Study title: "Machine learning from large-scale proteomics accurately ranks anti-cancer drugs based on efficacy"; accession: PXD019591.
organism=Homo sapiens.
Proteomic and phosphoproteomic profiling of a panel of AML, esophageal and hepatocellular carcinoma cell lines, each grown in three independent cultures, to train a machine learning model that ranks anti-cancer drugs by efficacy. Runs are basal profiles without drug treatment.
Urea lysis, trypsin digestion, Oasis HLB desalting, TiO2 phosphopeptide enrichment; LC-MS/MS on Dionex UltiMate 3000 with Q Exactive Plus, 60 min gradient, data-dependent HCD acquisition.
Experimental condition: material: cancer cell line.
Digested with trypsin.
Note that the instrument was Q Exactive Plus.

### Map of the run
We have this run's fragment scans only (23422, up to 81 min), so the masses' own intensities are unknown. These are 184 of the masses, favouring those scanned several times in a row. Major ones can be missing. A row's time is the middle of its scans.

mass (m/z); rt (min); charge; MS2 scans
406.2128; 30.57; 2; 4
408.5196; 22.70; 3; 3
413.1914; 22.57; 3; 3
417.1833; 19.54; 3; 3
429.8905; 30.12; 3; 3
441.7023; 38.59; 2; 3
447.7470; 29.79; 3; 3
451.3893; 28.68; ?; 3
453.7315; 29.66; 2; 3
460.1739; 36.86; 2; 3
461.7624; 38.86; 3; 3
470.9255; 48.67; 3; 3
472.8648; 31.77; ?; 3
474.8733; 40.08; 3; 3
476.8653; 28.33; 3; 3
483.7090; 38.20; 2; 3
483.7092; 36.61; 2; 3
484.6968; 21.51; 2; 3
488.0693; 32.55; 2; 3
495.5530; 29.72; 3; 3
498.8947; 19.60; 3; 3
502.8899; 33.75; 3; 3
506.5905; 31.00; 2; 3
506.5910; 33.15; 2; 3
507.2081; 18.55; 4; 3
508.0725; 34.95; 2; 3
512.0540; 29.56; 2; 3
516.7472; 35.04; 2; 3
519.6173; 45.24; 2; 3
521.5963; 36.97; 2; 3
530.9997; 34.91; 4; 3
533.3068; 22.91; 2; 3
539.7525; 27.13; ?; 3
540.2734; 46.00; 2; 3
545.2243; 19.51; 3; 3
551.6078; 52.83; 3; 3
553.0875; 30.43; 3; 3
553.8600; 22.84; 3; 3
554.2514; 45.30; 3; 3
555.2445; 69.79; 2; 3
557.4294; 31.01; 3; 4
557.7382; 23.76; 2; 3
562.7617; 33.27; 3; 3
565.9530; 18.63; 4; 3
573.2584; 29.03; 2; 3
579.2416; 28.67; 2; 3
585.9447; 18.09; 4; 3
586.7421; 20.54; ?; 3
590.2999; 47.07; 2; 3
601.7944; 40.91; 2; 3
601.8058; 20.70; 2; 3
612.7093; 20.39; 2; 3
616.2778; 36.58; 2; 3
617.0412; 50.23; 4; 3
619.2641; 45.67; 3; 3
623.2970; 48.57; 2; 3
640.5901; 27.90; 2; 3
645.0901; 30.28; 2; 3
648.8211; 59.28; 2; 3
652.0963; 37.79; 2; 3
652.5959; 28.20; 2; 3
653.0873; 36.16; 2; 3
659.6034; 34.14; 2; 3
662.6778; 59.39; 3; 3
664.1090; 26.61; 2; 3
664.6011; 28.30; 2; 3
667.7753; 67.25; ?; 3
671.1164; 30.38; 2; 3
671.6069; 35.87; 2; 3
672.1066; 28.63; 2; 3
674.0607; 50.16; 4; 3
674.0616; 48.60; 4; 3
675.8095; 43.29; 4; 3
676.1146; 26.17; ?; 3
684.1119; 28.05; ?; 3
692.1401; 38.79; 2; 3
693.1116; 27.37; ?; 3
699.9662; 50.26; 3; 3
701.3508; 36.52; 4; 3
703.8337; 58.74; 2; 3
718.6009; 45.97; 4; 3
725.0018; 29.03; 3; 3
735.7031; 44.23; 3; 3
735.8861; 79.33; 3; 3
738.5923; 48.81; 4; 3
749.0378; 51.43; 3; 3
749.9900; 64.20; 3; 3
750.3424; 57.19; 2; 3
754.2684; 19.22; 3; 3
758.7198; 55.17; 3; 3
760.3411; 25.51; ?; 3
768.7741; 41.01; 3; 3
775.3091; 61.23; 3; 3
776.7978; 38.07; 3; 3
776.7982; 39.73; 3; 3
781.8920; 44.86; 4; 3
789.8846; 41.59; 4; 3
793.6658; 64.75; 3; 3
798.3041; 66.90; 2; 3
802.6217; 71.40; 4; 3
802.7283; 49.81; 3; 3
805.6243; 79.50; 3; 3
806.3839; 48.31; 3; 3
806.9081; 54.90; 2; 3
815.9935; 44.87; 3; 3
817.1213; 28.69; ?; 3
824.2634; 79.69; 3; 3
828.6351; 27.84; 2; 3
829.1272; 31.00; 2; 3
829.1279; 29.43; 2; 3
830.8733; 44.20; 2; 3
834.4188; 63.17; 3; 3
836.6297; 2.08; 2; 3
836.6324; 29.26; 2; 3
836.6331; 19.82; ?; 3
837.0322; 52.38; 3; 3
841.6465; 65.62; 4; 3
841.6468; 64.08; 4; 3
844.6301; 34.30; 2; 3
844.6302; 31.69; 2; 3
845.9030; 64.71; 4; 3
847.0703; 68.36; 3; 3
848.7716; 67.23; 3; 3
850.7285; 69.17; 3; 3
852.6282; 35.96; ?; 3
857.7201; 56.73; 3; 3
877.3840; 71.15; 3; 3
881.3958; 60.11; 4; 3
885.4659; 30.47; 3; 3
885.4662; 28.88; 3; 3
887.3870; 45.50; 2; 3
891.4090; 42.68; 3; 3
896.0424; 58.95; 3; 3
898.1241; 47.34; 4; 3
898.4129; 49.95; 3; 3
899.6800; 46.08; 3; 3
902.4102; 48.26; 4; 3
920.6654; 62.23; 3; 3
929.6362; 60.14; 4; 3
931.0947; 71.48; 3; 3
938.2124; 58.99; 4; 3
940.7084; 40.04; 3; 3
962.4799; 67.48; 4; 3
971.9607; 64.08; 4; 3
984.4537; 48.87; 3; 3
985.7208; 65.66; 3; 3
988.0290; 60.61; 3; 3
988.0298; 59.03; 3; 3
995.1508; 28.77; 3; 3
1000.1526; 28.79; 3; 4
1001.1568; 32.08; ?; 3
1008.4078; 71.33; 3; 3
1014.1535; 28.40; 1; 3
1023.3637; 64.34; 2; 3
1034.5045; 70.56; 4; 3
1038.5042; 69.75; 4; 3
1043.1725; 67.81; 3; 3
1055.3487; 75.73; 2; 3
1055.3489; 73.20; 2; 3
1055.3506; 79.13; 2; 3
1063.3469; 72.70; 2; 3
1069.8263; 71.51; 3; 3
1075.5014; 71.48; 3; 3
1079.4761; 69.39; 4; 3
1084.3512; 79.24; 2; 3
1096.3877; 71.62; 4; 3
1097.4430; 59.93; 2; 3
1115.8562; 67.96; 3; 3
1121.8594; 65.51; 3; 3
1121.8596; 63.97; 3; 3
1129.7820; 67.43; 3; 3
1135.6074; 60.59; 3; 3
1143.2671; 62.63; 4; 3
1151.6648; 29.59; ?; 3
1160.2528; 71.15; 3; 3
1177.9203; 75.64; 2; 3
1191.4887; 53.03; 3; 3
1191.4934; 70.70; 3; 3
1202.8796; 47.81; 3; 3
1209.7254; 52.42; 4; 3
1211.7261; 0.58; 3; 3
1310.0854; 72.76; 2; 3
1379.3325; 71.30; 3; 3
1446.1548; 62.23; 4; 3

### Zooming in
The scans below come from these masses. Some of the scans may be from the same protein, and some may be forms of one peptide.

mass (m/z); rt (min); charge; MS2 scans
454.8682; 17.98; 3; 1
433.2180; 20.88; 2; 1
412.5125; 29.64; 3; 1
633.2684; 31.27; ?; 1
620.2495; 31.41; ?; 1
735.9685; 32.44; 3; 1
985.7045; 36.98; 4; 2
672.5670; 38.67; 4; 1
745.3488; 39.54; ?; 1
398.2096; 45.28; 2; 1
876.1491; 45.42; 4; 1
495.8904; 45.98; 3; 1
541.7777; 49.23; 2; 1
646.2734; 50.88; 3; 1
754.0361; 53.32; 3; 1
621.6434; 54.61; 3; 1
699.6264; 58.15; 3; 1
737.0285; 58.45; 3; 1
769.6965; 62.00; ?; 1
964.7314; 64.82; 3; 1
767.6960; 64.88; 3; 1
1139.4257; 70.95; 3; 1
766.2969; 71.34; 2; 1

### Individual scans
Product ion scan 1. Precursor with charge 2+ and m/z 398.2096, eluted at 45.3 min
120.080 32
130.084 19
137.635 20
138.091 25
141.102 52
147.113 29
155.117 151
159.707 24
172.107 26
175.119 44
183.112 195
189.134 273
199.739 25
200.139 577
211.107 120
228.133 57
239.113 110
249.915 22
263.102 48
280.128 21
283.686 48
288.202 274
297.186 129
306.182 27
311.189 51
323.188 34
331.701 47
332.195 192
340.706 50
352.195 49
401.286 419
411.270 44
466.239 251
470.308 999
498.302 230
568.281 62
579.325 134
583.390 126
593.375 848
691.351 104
Plausible peptides:
1. AVGS[Phospho]LLR, unlikely
2. GVAS[Phospho]LLR, unlikely
3. GVAS[Phospho]ILR, unlikely
Ions assigned, taking the likeliest candidate:
m/z 175.119: y1
m/z 200.139: a3
m/z 228.133: b3
m/z 288.202: y2
m/z 401.286: y3
m/z 470.308: y4-H3PO4
m/z 568.281: y4

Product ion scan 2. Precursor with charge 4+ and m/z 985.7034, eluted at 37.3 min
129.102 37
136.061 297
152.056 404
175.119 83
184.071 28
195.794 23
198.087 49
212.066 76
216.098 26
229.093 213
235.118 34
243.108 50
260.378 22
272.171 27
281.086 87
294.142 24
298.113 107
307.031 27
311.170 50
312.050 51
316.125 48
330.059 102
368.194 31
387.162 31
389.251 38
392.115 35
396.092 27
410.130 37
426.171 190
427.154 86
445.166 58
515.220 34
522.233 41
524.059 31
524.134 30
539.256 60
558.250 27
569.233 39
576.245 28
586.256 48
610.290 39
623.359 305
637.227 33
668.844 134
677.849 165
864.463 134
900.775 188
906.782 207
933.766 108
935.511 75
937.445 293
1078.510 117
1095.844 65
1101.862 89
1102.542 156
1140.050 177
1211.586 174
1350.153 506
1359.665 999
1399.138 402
Plausible peptides:
1. NNS[Phospho]QIASGQNQPQAAAGSHQLSMGQPHNAAGPSPHTLR, likely
2. NNSQIAS[Phospho]GQNQPQAAAGSHQLSMGQPHNAAGPSPHTLR, unlikely
Protein: Rho GTPase-activating protein 17 (ARHGAP17, Q68EM7)
Ions assigned, taking the likeliest candidate:
m/z 175.119: y1
m/z 198.087: ASG-H2O internal
m/z 212.066: b2-NH3
m/z 216.098: ASG internal
m/z 229.093: b2
m/z 235.118: PH internal
m/z 243.108: QN internal
m/z 298.113: b3-H3PO4
m/z 368.194: PQAA internal
m/z 387.162: SGQN internal
m/z 389.251: y3
m/z 396.092: b3
m/z 426.171: b4-H3PO4
m/z 539.256: b5-H3PO4
m/z 610.290: b6-H3PO4
m/z 623.359: y5
m/z 637.227: b5
m/z 668.844: y13-H2O(2+)
m/z 677.849: y13(2+)
m/z 864.463: y8
m/z 906.782: y27(3+)
m/z 935.511: y9
m/z 1101.862: y33(3+)
m/z 1211.586: y24(2+)
m/z 1359.665: y27(2+)

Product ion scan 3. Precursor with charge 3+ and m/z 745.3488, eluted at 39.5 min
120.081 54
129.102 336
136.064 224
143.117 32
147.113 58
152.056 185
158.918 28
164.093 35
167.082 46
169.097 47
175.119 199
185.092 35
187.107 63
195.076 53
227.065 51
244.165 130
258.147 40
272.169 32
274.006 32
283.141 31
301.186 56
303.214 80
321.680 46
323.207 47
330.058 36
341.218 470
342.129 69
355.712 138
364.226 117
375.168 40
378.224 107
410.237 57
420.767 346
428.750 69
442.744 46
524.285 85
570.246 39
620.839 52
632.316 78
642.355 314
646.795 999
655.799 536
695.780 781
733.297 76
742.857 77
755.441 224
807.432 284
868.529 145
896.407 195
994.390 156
Plausible peptides:
1. RLKEDILENEDEQNS[Phospho]PPK, confident
Protein: Sister chromatid cohesion protein PDS5 homolog B (PDS5B, Q9NTI5)
Ions assigned:
m/z 129.102: y1-H2O
m/z 147.113: y1
m/z 244.165: y2
m/z 321.680: b5(2+)
m/z 323.207: y3-H2O
m/z 341.218: y3
m/z 378.224: b6(2+)
m/z 410.237: y4-H3PO4
m/z 524.285: y5-H3PO4
m/z 570.246: y10-H3PO4(2+)
m/z 620.839: b10(2+)
m/z 642.355: b5
m/z 733.297: y6-NH3
m/z 742.857: b12(2+)
m/z 755.441: b6
m/z 868.529: b7
m/z 896.407: y8-H3PO4
m/z 994.390: y8

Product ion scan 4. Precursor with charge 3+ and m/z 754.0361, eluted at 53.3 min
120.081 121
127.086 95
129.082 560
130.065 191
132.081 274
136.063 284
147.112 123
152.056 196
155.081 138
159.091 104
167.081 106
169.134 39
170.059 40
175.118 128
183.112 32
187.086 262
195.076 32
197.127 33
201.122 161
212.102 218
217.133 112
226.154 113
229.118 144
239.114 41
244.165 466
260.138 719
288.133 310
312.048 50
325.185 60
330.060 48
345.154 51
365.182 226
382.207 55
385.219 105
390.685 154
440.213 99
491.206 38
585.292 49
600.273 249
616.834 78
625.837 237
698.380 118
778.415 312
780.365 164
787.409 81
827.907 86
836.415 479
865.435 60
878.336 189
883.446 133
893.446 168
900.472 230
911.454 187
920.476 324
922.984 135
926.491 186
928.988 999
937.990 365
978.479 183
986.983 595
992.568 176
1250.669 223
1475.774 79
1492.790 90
Plausible peptides:
1. SRESAS[Phospho]PTIPNLDLLEAHTK with an M+1 precursor, possible
2. S[Phospho]RESASPTIPNLDLLEAHTK with an M+1 precursor, unlikely
3. SRES[Phospho]ASPTIPNLDLLEAHTK with an M+1 precursor, unlikely
Protein: Lysine-specific demethylase PHF2 (PHF2, O75151)
Ions assigned, taking the likeliest candidate:
m/z 147.112: y1
m/z 385.219: y3
m/z 585.292: y5
m/z 600.273: b6-H3PO4
m/z 616.834: y11-H2O(2+)
m/z 625.837: y11(2+)
m/z 698.380: y6
m/z 878.336: b8-H2O
m/z 911.454: b9-H3PO4
m/z 926.491: y8
m/z 1250.669: y11

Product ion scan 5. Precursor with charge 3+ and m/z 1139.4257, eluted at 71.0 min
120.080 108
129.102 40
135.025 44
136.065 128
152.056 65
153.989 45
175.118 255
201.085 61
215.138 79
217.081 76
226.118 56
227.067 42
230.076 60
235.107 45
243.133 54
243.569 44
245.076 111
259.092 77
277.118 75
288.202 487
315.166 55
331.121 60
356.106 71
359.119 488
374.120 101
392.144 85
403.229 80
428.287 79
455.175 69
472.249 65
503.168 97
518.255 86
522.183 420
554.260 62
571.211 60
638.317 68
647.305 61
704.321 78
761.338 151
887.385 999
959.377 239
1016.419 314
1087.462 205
Plausible peptides:
1. LEDEEEDVVIEDFEEDS[Phospho]EAEGS[Phospho]GGEDDIR, probable
Protein: Telomerase-binding protein EST1A (SMG6, Q86US8)
Ions assigned:
m/z 120.080: imm(F)
m/z 175.118: y1
m/z 201.085: EA internal
m/z 215.138: a2
m/z 217.081: ED-CO internal
m/z 227.067: ED-H2O internal
m/z 243.133: b2
m/z 245.076: ED internal
m/z 259.092: EE internal
m/z 277.118: FE internal
m/z 288.202: y2
m/z 356.106: EDE-H2O internal
m/z 359.119: GGED internal
m/z 374.120: EDE internal
m/z 392.144: EDF internal
m/z 403.229: y3
m/z 518.255: y4
m/z 647.305: y5
m/z 704.321: y6
m/z 761.338: y7
m/z 887.385: y9-H3PO4
m/z 959.377: b8
m/z 1016.419: y10-H3PO4
m/z 1087.462: y11-H3PO4

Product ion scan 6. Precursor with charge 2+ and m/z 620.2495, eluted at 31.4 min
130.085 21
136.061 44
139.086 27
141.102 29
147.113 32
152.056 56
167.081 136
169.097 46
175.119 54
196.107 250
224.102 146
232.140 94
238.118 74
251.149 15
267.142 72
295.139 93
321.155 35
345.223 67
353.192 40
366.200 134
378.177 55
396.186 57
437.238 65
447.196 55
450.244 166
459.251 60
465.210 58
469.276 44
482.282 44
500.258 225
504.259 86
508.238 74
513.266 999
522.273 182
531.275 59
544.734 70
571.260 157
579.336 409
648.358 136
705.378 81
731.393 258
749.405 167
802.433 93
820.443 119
Plausible peptides:
1. GS[Phospho]PATS[Phospho]PHLGR, confident
Protein: Ras and Rab interactor 1 (RIN1, Q13671)
Ions assigned:
m/z 175.119: y1
m/z 224.102: b3-H3PO4
m/z 232.140: y2
m/z 295.139: b4-H3PO4
m/z 345.223: y3
m/z 396.186: b5-H3PO4
m/z 459.251: y9-H3PO4(2+)
m/z 482.282: y4
m/z 508.238: y9(2+)
m/z 571.260: parent-H3PO4(2+)
m/z 579.336: y5
m/z 648.358: y6-H3PO4
m/z 749.405: y7-H3PO4
m/z 820.443: y8-H3PO4

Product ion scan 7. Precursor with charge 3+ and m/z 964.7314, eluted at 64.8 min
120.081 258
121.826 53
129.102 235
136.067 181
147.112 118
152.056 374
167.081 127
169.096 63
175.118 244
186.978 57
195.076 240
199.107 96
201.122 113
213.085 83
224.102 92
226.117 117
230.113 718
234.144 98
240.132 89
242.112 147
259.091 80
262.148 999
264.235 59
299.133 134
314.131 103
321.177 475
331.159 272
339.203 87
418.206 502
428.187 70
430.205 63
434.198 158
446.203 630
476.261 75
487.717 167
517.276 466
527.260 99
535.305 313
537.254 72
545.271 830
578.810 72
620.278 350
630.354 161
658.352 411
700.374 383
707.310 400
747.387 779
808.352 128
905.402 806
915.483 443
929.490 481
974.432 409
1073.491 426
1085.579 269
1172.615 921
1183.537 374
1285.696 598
Plausible peptides:
1. TQTPQLHFLDT[Phospho]DDEVS[Phospho]PTSWGDSR, likely
2. TQT[Phospho]PQLHFLDTDDEVS[Phospho]PTSWGDSR, unlikely
Protein: Telomerase-binding protein EST1A (SMG6, Q86US8)
Ions assigned, taking the likeliest candidate:
m/z 120.081: imm(F)
m/z 175.118: y1
m/z 213.085: b2-NH3
m/z 230.113: b2
m/z 262.148: y2
m/z 314.131: b3-NH3
m/z 331.159: b3
m/z 339.203: PQL internal
m/z 434.198: y4
m/z 476.261: PQLH internal
m/z 487.717: y9-H3PO4(2+)
m/z 537.254: y10-H3PO4(2+)
m/z 620.278: y5
m/z 707.310: y6
m/z 808.352: y7
m/z 905.402: y8
m/z 974.432: y9-H3PO4
m/z 1073.491: y10-H3PO4

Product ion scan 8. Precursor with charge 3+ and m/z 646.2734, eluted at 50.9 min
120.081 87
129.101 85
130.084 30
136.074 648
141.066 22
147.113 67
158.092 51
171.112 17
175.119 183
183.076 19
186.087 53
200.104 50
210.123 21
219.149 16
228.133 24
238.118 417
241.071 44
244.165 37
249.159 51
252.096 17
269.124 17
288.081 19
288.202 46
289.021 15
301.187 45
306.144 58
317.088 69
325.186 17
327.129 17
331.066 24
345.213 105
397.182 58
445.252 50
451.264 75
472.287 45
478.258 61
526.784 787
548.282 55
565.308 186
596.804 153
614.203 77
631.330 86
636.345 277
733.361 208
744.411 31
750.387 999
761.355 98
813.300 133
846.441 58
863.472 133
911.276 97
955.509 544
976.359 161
Plausible peptides:
1. AQS[Phospho]QEDGDYINANYIR, confident
Protein: Tyrosine-protein phosphatase non-receptor type 7 (PTPN7, P35236)
Ions assigned:
m/z 136.074: imm(Y)
m/z 158.092: y1-NH3
m/z 175.119: y1
m/z 183.076: b2-NH3
m/z 186.087: NA internal
m/z 200.104: b2
m/z 228.133: IN internal
m/z 269.124: b3-H3PO4
m/z 288.081: DGD internal
m/z 288.202: y2
m/z 397.182: b4-H3PO4
m/z 451.264: y3
m/z 548.282: y4-NH3
m/z 565.308: y4
m/z 636.345: y5
m/z 733.361: y6-NH3
m/z 750.387: y6
m/z 813.300: b8-H3PO4
m/z 846.441: y7-NH3
m/z 863.472: y7
m/z 911.276: b8
m/z 976.359: b9-H3PO4

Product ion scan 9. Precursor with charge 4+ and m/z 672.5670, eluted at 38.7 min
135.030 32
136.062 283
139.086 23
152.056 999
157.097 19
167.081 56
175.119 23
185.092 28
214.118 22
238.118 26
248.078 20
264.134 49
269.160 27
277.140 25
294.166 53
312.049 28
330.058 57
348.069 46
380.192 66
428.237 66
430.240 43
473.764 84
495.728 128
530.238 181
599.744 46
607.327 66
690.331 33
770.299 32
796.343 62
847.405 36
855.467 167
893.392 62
Plausible peptides:
1. S[Phospho]PSPPTQHTGQPPGQPSAPSQLSAPR, unlikely
2. SPS[Phospho]PPTQHTGQPPGQPSAPSQLSAPR, unlikely
Protein: Rho GTPase-activating protein 17 (ARHGAP17, Q68EM7), if the peptide is right
Ions assigned, taking the likeliest candidate:
m/z 167.081: b2-H3PO4
m/z 175.119: y1
m/z 428.237: y8(2+)
m/z 430.240: y4
m/z 599.744: b11(2+)
m/z 855.467: y8

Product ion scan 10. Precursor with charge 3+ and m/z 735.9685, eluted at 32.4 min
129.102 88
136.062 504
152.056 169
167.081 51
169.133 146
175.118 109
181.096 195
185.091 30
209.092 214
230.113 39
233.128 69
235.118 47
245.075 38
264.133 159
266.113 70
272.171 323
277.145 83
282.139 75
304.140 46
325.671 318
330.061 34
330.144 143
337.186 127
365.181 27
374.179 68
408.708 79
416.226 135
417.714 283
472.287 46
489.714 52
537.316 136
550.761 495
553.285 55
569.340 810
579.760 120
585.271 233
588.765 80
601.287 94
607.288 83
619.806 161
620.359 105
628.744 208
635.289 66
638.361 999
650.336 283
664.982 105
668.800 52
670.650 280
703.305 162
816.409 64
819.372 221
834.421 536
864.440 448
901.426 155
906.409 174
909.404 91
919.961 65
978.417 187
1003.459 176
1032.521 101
Plausible peptides:
1. [Gln->pyro-Glu]-QPPYS[Phospho]PHHS[Phospho]PTPSPHGSPR, probable
Protein: Nuclear factor of activated T-cells, cytoplasmic 1 (NFATC1, O95644)
Ions assigned:
m/z 175.118: y1
m/z 181.096: a2
m/z 209.092: b2
m/z 272.171: y2
m/z 277.145: y5(2+)
m/z 325.671: y6(2+)
m/z 408.708: y8-H2O(2+)
m/z 416.226: y4
m/z 417.714: y8(2+)
m/z 553.285: y5
m/z 619.806: y12-H3PO4(2+)
m/z 650.336: y6
m/z 703.305: parent-H3PO4(3+)
m/z 816.409: y8-H2O
m/z 834.421: y8
m/z 909.404: b8-H3PO4
m/z 1032.521: y10

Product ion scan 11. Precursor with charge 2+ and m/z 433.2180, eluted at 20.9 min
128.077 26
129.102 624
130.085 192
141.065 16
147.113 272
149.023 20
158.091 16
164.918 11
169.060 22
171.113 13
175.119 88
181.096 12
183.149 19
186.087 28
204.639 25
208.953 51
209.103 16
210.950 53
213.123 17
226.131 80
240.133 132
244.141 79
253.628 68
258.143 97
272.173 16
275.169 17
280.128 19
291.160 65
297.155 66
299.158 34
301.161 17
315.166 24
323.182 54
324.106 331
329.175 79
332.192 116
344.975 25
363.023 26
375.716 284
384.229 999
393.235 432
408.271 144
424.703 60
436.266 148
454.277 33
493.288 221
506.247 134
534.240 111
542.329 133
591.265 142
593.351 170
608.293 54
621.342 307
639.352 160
Plausible peptides:
1. RS[Phospho]PLGQK, confident
Protein: Mismatch repair endonuclease PMS2 (PMS2, P54278) (or a close relative)
Ions assigned:
m/z 129.102: y1-H2O
m/z 130.085: y1-NH3
m/z 147.113: y1
m/z 158.091: GQ-CO internal
m/z 171.113: LG internal
m/z 186.087: GQ internal
m/z 226.131: b2-H3PO4
m/z 258.143: y2-NH3
m/z 275.169: y2
m/z 315.166: y3-NH3
m/z 323.182: b3-H3PO4
m/z 324.106: b2
m/z 332.192: y3
m/z 384.229: parent-H3PO4(2+)
m/z 424.703: parent-NH3(2+)
m/z 436.266: b4-H3PO4
m/z 493.288: b5-H3PO4
m/z 506.247: a4
m/z 534.240: b4
m/z 542.329: y5
m/z 591.265: b5
m/z 621.342: b6-H3PO4

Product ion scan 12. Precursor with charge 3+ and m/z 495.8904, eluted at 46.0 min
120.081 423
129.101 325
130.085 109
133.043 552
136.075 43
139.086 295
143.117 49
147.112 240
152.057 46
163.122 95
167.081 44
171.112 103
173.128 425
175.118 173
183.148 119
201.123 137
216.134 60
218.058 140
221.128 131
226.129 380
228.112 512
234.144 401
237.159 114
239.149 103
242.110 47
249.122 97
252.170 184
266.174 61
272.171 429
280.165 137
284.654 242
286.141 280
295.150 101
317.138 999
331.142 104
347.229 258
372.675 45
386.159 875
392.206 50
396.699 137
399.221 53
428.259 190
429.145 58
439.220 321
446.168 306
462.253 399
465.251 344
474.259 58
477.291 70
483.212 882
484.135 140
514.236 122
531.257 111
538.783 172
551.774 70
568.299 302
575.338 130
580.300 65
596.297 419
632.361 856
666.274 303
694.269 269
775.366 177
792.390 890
Plausible peptides:
1. RC[Carbamidomethyl]S[Phospho]PLC[Carbamidomethyl]GLDLSK, confident
Protein: Hypermethylated in cancer 1 protein (HIC1, Q14526)
Ions assigned:
m/z 129.101: y1-H2O
m/z 130.085: y1-NH3
m/z 133.043: imm(C(cam))
m/z 143.117: GL-CO internal
m/z 147.112: y1
m/z 171.112: GL internal
m/z 173.128: LS-CO internal
m/z 201.123: LS internal
m/z 216.134: y2-H2O
m/z 218.058: C[Carbamidomethyl]G internal
m/z 234.144: y2
m/z 242.110: b4-H3PO4(2+)
m/z 286.141: GLD internal
m/z 317.138: b2
m/z 331.142: LC[Carbamidomethyl]G internal
m/z 347.229: y3
m/z 386.159: b3-H3PO4
m/z 396.699: y7(2+)
m/z 399.221: GLDL internal
m/z 446.168: C[Carbamidomethyl]GLD internal
m/z 462.253: y4
m/z 483.212: b4-H3PO4
m/z 484.135: b3
m/z 575.338: y5
m/z 596.297: b5-H3PO4
m/z 632.361: y6
m/z 666.274: a5
m/z 694.269: b5
m/z 775.366: y7-NH3
m/z 792.390: y7

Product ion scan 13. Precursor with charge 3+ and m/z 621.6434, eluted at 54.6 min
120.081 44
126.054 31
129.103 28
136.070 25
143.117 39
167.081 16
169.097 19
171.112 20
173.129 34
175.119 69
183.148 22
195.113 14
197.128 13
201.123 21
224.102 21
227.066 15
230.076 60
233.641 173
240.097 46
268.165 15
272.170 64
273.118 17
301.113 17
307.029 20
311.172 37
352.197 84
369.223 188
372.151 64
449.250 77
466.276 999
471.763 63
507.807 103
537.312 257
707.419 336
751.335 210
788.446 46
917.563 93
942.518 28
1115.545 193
Plausible peptides:
1. GGDAAVS[Phospho]PGGPPLGLAPPPR, confident
Protein: Hypermethylated in cancer 1 protein (HIC1, Q14526)
Ions assigned:
m/z 143.117: AV-CO internal
m/z 169.097: AP internal
m/z 171.112: AV internal
m/z 175.119: y1
m/z 195.113: PP internal
m/z 230.076: b3
m/z 233.641: y4(2+)
m/z 268.165: PLG internal
m/z 272.170: y2
m/z 273.118: a4
m/z 301.113: b4
m/z 352.197: y3-NH3
m/z 369.223: y3
m/z 372.151: b5
m/z 449.250: y4-NH3
m/z 466.276: y4
m/z 507.807: y10(2+)
m/z 537.312: y5
m/z 707.419: y7
m/z 751.335: b10-H3PO4
m/z 1115.545: b14-H3PO4

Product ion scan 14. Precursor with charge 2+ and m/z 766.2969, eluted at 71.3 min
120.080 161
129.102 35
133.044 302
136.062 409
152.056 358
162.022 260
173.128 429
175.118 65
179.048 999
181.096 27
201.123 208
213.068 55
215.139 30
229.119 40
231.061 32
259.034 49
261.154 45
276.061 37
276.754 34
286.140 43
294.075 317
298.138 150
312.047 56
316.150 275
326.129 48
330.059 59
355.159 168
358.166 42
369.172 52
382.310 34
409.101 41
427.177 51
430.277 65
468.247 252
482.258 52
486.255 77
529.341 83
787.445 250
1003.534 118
Plausible peptides:
1. TVDLGIS[Phospho]DLEDDC[Carbamidomethyl], confident
Protein: ATP-dependent RNA helicase DDX55 (DDX55, Q8NHQ9)
Ions assigned:
m/z 133.044: imm(C(cam))
m/z 173.128: a2
m/z 179.048: y1
m/z 201.123: b2
m/z 229.119: DL internal
m/z 231.061: DD internal
m/z 276.061: y2-H2O
m/z 286.140: DLG internal
m/z 294.075: y2
m/z 298.138: b3-H2O
m/z 316.150: b3
m/z 409.101: y3
m/z 468.247: b5-H2O
m/z 486.255: b5

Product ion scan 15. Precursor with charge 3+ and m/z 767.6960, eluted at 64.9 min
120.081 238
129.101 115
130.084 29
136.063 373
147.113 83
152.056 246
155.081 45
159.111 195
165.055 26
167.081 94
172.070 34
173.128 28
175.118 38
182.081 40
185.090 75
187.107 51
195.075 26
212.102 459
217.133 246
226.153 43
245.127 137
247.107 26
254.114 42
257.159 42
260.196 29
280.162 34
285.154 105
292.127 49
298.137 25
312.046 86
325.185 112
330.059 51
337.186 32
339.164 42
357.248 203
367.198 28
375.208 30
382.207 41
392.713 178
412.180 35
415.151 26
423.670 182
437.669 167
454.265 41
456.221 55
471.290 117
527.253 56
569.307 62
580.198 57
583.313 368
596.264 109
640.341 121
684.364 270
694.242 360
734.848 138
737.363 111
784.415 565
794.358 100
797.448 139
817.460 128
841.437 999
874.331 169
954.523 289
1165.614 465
Plausible peptides:
1. S[Phospho]PSLDNPTPFPNLGPSENPLK, likely
2. SPS[Phospho]LDNPTPFPNLGPSENPLK, unlikely
Protein: Interferon regulatory factor 3 (IRF3, Q14653)
Ions assigned, taking the likeliest candidate:
m/z 120.081: imm(F)
m/z 129.101: y1-H2O
m/z 130.084: y1-NH3
m/z 147.113: y1
m/z 155.081: GP internal
m/z 167.081: b2-H3PO4
m/z 185.090: PS internal
m/z 212.102: NP internal
m/z 217.133: PF-CO internal
m/z 245.127: PF internal
m/z 254.114: b3-H3PO4
m/z 260.196: y2
m/z 285.154: NLG internal
m/z 325.185: PNL internal
m/z 357.248: y3
m/z 367.198: b4-H3PO4
m/z 382.207: PNLG internal
m/z 392.713: y7(2+)
m/z 454.265: y4-NH3
m/z 456.221: PFPN internal
m/z 471.290: y4
m/z 569.307: PFPNL internal
m/z 580.198: b5
m/z 583.313: y11(2+)
m/z 596.264: b6-H3PO4
m/z 694.242: b6
m/z 784.415: y7
m/z 794.358: b8-H3PO4
m/z 841.437: y8
m/z 874.331: b8-H2O
m/z 954.523: y9
m/z 1165.614: y11

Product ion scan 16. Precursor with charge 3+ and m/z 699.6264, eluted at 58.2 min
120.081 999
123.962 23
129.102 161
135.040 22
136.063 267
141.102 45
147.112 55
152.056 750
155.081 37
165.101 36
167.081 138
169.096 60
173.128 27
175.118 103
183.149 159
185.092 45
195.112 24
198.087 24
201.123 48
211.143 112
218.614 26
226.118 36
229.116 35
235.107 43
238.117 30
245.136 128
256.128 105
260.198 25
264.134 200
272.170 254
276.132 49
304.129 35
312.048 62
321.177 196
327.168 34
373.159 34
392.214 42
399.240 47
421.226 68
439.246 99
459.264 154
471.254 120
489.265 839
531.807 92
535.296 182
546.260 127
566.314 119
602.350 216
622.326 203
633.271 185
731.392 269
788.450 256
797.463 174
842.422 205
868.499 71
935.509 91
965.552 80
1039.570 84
Plausible peptides:
1. SGSLDDSFS[Phospho]DFQELPASSK, unlikely
2. SGSLDDS[Phospho]FSDFQELPASSK, unlikely
3. SGS[Phospho]LDDSFSDFQELPASSK, unlikely
4. S[Phospho]GSLDDSFSDFQELPASSK, unlikely
Protein: Synergin gamma (SYNRG, Q9UMZ2)
Ions assigned, taking the likeliest candidate:
m/z 120.081: imm(F)
m/z 129.102: y1-H2O
m/z 147.112: y1
m/z 238.117: PAS-H2O internal
m/z 245.136: y5(2+)
m/z 256.128: PAS internal
m/z 321.177: y3
m/z 327.168: b4-H2O
m/z 392.214: y4
m/z 421.226: y8-H2O(2+)
m/z 471.254: y5-H2O
m/z 489.265: y5
m/z 602.350: y6
m/z 731.392: y7
m/z 842.422: y8-NH3

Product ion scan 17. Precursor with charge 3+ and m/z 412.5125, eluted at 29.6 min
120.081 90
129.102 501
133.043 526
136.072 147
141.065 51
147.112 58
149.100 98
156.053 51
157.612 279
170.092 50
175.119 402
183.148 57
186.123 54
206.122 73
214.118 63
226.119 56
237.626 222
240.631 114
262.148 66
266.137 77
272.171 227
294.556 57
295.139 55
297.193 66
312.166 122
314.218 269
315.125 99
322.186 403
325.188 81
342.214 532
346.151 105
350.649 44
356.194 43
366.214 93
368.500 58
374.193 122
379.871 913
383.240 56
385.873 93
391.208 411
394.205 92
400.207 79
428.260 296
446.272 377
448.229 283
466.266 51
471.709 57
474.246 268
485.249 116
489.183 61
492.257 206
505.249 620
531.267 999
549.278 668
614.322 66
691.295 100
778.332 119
Plausible peptides:
1. KGGVSC[Carbamidomethyl]GTS[Phospho]FR, confident
Protein: Wings apart-like protein homolog (WAPL, Q7Z5K2)
Ions assigned:
m/z 120.081: imm(F)
m/z 133.043: imm(C(cam))
m/z 175.119: y1
m/z 186.123: b2
m/z 206.122: b5-H2O(2+)
m/z 214.118: GGV internal
m/z 226.119: b3-NH3
m/z 295.139: b6(2+)
m/z 314.218: a4
m/z 315.125: y5-H2O(2+)
m/z 322.186: y2
m/z 325.188: b4-NH3
m/z 342.214: b4
m/z 391.208: y3-H3PO4
m/z 489.183: y3
m/z 492.257: y4-H3PO4
m/z 549.278: y5-H3PO4

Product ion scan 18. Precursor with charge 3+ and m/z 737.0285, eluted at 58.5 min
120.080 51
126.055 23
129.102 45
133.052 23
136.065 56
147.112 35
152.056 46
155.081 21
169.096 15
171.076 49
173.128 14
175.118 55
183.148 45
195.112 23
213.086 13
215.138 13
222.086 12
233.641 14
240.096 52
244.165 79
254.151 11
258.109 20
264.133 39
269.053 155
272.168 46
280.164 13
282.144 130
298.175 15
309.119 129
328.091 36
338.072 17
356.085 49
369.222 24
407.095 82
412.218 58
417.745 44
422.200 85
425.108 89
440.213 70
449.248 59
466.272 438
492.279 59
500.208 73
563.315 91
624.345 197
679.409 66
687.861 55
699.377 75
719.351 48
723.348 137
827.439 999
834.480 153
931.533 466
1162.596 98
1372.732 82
Plausible peptides:
1. S[Phospho]TSSIPPSPLAC[Carbamidomethyl]PPISAPPPR, likely
2. ST[Phospho]SSIPPSPLAC[Carbamidomethyl]PPISAPPPR, unlikely
Protein: Microtubule-associated serine/threonine-protein kinase 3 (MAST3, O60307)
Ions assigned, taking the likeliest candidate:
m/z 169.096: AP internal
m/z 171.076: b2-H3PO4
m/z 175.118: y1
m/z 195.112: PP internal
m/z 233.641: y4(2+)
m/z 258.109: b3-H3PO4
m/z 264.133: PPS-H2O internal
m/z 269.053: b2
m/z 272.168: y2
m/z 280.164: SIP-H2O internal
m/z 282.144: PPS internal
m/z 298.175: SIP internal
m/z 328.091: a3
m/z 338.072: b3-H2O
m/z 356.085: b3
m/z 369.222: y3
m/z 417.745: y8(2+)
m/z 425.108: b4-H2O
m/z 449.248: y4-NH3
m/z 466.272: y4
m/z 492.279: PPSPL internal
m/z 563.315: PPSPLA internal
m/z 624.345: y6
m/z 827.439: y16(2+)
m/z 834.480: y8
m/z 931.533: y9
m/z 1162.596: y11
m/z 1372.732: y13

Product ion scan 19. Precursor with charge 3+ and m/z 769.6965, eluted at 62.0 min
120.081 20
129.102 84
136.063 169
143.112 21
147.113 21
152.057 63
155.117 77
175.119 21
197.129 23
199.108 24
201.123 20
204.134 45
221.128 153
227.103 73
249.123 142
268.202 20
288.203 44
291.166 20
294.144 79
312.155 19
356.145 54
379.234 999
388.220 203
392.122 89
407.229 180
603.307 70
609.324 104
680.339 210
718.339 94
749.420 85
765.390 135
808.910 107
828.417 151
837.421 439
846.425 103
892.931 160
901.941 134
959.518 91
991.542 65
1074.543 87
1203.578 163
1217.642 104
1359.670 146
Plausible peptides:
1. [Gln->pyro-Glu]-QLS[Phospho]LEGSGLGVEDLKDNTPSGK, confident
Protein: Synergin gamma (SYNRG, Q9UMZ2)
Ions assigned:
m/z 129.102: y1-H2O
m/z 147.113: y1
m/z 197.129: a2
m/z 199.108: TP internal
m/z 204.134: y2
m/z 291.166: y3
m/z 294.144: b3-H3PO4
m/z 388.220: y4
m/z 392.122: b3
m/z 407.229: b4-H3PO4
m/z 603.307: y6
m/z 680.339: y13(2+)
m/z 718.339: y7
m/z 765.390: y15(2+)
m/z 808.910: y16(2+)
m/z 828.417: y8-H2O
m/z 837.421: y17(2+)
m/z 846.425: y8
m/z 892.931: y18-H2O(2+)
m/z 901.941: y18(2+)
m/z 959.518: y9
m/z 1074.543: y10
m/z 1203.578: y11
m/z 1359.670: y13

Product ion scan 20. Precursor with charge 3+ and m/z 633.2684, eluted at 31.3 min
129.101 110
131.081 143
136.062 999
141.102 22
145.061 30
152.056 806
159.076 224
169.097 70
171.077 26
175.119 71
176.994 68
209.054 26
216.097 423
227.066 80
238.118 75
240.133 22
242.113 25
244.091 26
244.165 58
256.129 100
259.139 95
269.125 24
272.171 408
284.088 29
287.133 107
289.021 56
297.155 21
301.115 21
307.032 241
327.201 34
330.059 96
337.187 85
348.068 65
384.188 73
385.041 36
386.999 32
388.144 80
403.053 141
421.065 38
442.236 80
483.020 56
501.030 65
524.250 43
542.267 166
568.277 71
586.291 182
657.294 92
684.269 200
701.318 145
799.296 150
Plausible peptides:
1. SAGAPASVSGQDADGSTS[Phospho]PR, probable
Protein: Megakaryocyte-associated tyrosine-protein kinase (MATK, P42679)
Ions assigned:
m/z 131.081: a2
m/z 159.076: b2
m/z 175.119: y1
m/z 216.097: b3
m/z 238.118: PAS-H2O internal
m/z 240.133: APA internal
m/z 244.091: ADG internal
m/z 256.129: PAS internal
m/z 259.139: a4
m/z 269.125: b4-H2O
m/z 272.171: y2
m/z 287.133: b4
m/z 297.155: AGAP internal
m/z 301.115: GQD internal
m/z 384.188: b5
m/z 388.144: SGQD internal
m/z 442.236: y4-H3PO4
m/z 524.250: b7-H2O
m/z 586.291: y6-H3PO4
m/z 684.269: y6
m/z 701.318: y7-H3PO4
m/z 799.296: y7

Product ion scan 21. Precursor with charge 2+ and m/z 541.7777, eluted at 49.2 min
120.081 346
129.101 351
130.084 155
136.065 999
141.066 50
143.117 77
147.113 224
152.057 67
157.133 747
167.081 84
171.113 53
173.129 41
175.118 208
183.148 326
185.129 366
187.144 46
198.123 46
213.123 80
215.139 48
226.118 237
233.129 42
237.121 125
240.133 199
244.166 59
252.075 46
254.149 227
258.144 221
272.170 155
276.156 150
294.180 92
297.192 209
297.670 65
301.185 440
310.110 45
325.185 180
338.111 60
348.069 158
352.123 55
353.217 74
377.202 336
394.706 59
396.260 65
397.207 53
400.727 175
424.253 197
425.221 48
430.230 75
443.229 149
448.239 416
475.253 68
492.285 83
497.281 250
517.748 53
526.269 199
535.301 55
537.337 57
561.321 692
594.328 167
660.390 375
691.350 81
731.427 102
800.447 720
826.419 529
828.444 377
Plausible peptides:
1. ALS[Phospho]AVIATEK, confident
Protein: Golgin subfamily A member 8N (GOLGA8N, F8WBI6) (or a close relative)
Ions assigned:
m/z 129.101: y1-H2O
m/z 130.084: y1-NH3
m/z 143.117: AV-CO internal
m/z 147.113: y1
m/z 157.133: a2
m/z 171.113: AV internal
m/z 185.129: b2
m/z 254.149: b3-H3PO4
m/z 258.144: y2-H2O
m/z 276.156: y2
m/z 325.185: b4-H3PO4
m/z 338.111: S[Phospho]AV internal
m/z 352.123: b3
m/z 377.202: y3
m/z 400.727: y8-H3PO4(2+)
m/z 424.253: b5-H3PO4
m/z 430.230: y4-H2O
m/z 448.239: y4
m/z 537.337: b6-H3PO4
m/z 561.321: y5
m/z 660.390: y6
m/z 731.427: y7
m/z 800.447: y8-H3PO4

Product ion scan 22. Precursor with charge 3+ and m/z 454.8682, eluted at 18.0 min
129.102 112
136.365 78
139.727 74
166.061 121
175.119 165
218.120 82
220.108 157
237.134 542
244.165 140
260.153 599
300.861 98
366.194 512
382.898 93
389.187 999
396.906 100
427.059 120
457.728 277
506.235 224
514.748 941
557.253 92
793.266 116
Plausible peptides:
1. VHNNS[Phospho]PDTSRR, confident
Protein: BUD13 homolog (BUD13, Q9BRD0)
Ions assigned:
m/z 175.119: y1
m/z 237.134: b2
m/z 260.153: y4(2+)
m/z 366.194: y6(2+)
m/z 457.728: y8-H3PO4(2+)
m/z 514.748: y9-H3PO4(2+)

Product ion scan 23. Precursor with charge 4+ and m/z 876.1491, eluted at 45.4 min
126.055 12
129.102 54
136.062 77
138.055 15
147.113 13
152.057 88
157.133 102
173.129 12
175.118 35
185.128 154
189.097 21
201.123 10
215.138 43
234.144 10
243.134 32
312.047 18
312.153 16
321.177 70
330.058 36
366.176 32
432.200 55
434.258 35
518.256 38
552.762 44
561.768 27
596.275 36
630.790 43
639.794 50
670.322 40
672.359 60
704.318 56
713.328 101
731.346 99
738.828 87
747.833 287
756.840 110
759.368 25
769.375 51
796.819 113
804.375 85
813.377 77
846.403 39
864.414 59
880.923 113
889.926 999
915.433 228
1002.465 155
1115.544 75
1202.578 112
Plausible peptides:
1. SFS[Phospho]SGLHHSLSSSESLPGSPTHSLSPSPTTPC[Carbamidomethyl]R, unlikely
2. SFSS[Phospho]GLHHSLSSSESLPGSPTHSLSPSPTTPC[Carbamidomethyl]R, unlikely
3. SFSSGLHHS[Phospho]LSSSESLPGSPTHSLSPSPTTPC[Carbamidomethyl]R, unlikely
4. S[Phospho]FSSGLHHSLSSSESLPGSPTHSLSPSPTTPC[Carbamidomethyl]R, unlikely
Protein: Microtubule-associated serine/threonine-protein kinase 3 (MAST3, O60307), if the peptide is right
Ions assigned, taking the likeliest candidate:
m/z 173.129: SL-CO internal
m/z 175.118: y1
m/z 201.123: SL internal
m/z 366.176: y6(2+)
m/z 432.200: y3
m/z 518.256: b10-H3PO4(2+)
m/z 561.768: b11-H3PO4(2+)
m/z 670.322: y12(2+)
m/z 713.328: y6-H2O
m/z 731.346: y6
m/z 756.840: b15-H3PO4(2+)
m/z 769.375: y14(2+)
m/z 796.819: b15-H2O(2+)
m/z 804.375: y15-NH3(2+)
m/z 813.377: b16-H3PO4(2+)
m/z 880.923: y17-H2O(2+)
m/z 889.926: y17(2+)
m/z 915.433: y8
m/z 1002.465: y9
m/z 1115.544: y10
m/z 1202.578: y11

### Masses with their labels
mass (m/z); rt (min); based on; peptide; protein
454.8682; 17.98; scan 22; VHNNS[Phospho]PDTSRR; BUD13
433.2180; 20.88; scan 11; RS[Phospho]PLGQK; PMS2 (or a close relative)
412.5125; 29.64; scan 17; KGGVSC[Carbamidomethyl]GTS[Phospho]FR; WAPL
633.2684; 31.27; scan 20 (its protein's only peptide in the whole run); SAGAPASVSGQDADGSTS[Phospho]PR; MATK (rests on one peptide)
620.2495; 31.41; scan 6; GS[Phospho]PATS[Phospho]PHLGR; RIN1
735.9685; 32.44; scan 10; [Gln->pyro-Glu]-QPPYS[Phospho]PHHS[Phospho]PTPSPHGSPR; NFATC1
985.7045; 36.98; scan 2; NNS[Phospho]QIASGQNQPQAAAGSHQLSMGQPHNAAGPSPHTLR (site uncertain); ARHGAP17
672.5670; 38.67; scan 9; S[Phospho]PSPPTQHTGQPPGQPSAPSQLSAPR (only a guess); ARHGAP17, if the peptide is right
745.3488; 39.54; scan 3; RLKEDILENEDEQNS[Phospho]PPK; PDS5B
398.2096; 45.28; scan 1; AVGS[Phospho]LLR (only a guess); -
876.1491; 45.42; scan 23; SFS[Phospho]SGLHHSLSSSESLPGSPTHSLSPSPTTPC[Carbamidomethyl]R (only a guess); MAST3, if the peptide is right
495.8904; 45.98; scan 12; RC[Carbamidomethyl]S[Phospho]PLC[Carbamidomethyl]GLDLSK; HIC1
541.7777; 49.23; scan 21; ALS[Phospho]AVIATEK; GOLGA8N (or a close relative)
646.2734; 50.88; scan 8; AQS[Phospho]QEDGDYINANYIR; PTPN7
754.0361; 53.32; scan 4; SRESAS[Phospho]PTIPNLDLLEAHTK with an M+1 precursor (site uncertain); PHF2
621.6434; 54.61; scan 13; GGDAAVS[Phospho]PGGPPLGLAPPPR; HIC1
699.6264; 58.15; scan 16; SGSLDDSFS[Phospho]DFQELPASSK (site uncertain); SYNRG
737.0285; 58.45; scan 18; S[Phospho]TSSIPPSPLAC[Carbamidomethyl]PPISAPPPR (site uncertain); MAST3
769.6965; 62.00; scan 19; [Gln->pyro-Glu]-QLS[Phospho]LEGSGLGVEDLKDNTPSGK; SYNRG
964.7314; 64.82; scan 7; TQTPQLHFLDT[Phospho]DDEVS[Phospho]PTSWGDSR (site uncertain); SMG6
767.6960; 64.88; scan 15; S[Phospho]PSLDNPTPFPNLGPSENPLK (site uncertain); IRF3
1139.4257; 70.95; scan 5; LEDEEEDVVIEDFEEDS[Phospho]EAEGS[Phospho]GGEDDIR; SMG6
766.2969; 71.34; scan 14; TVDLGIS[Phospho]DLEDDC[Carbamidomethyl]; DDX55

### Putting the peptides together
- Scans 5 and 7: 2 peptides of Telomerase-binding protein EST1A (SMG6, Q86US8). These scans cover residues 469-492 and 1175-1203 of its 1419 residues.
- Scans 12 and 13: 2 peptides of Hypermethylated in cancer 1 protein (HIC1, Q14526). These scans cover residues 235-246 and 360-379 of its 733 residues.
- Scans 16 and 19: 2 peptides of Synergin gamma (SYNRG, Q9UMZ2). These scans cover residues 467-485 and 750-771 of its 1314 residues.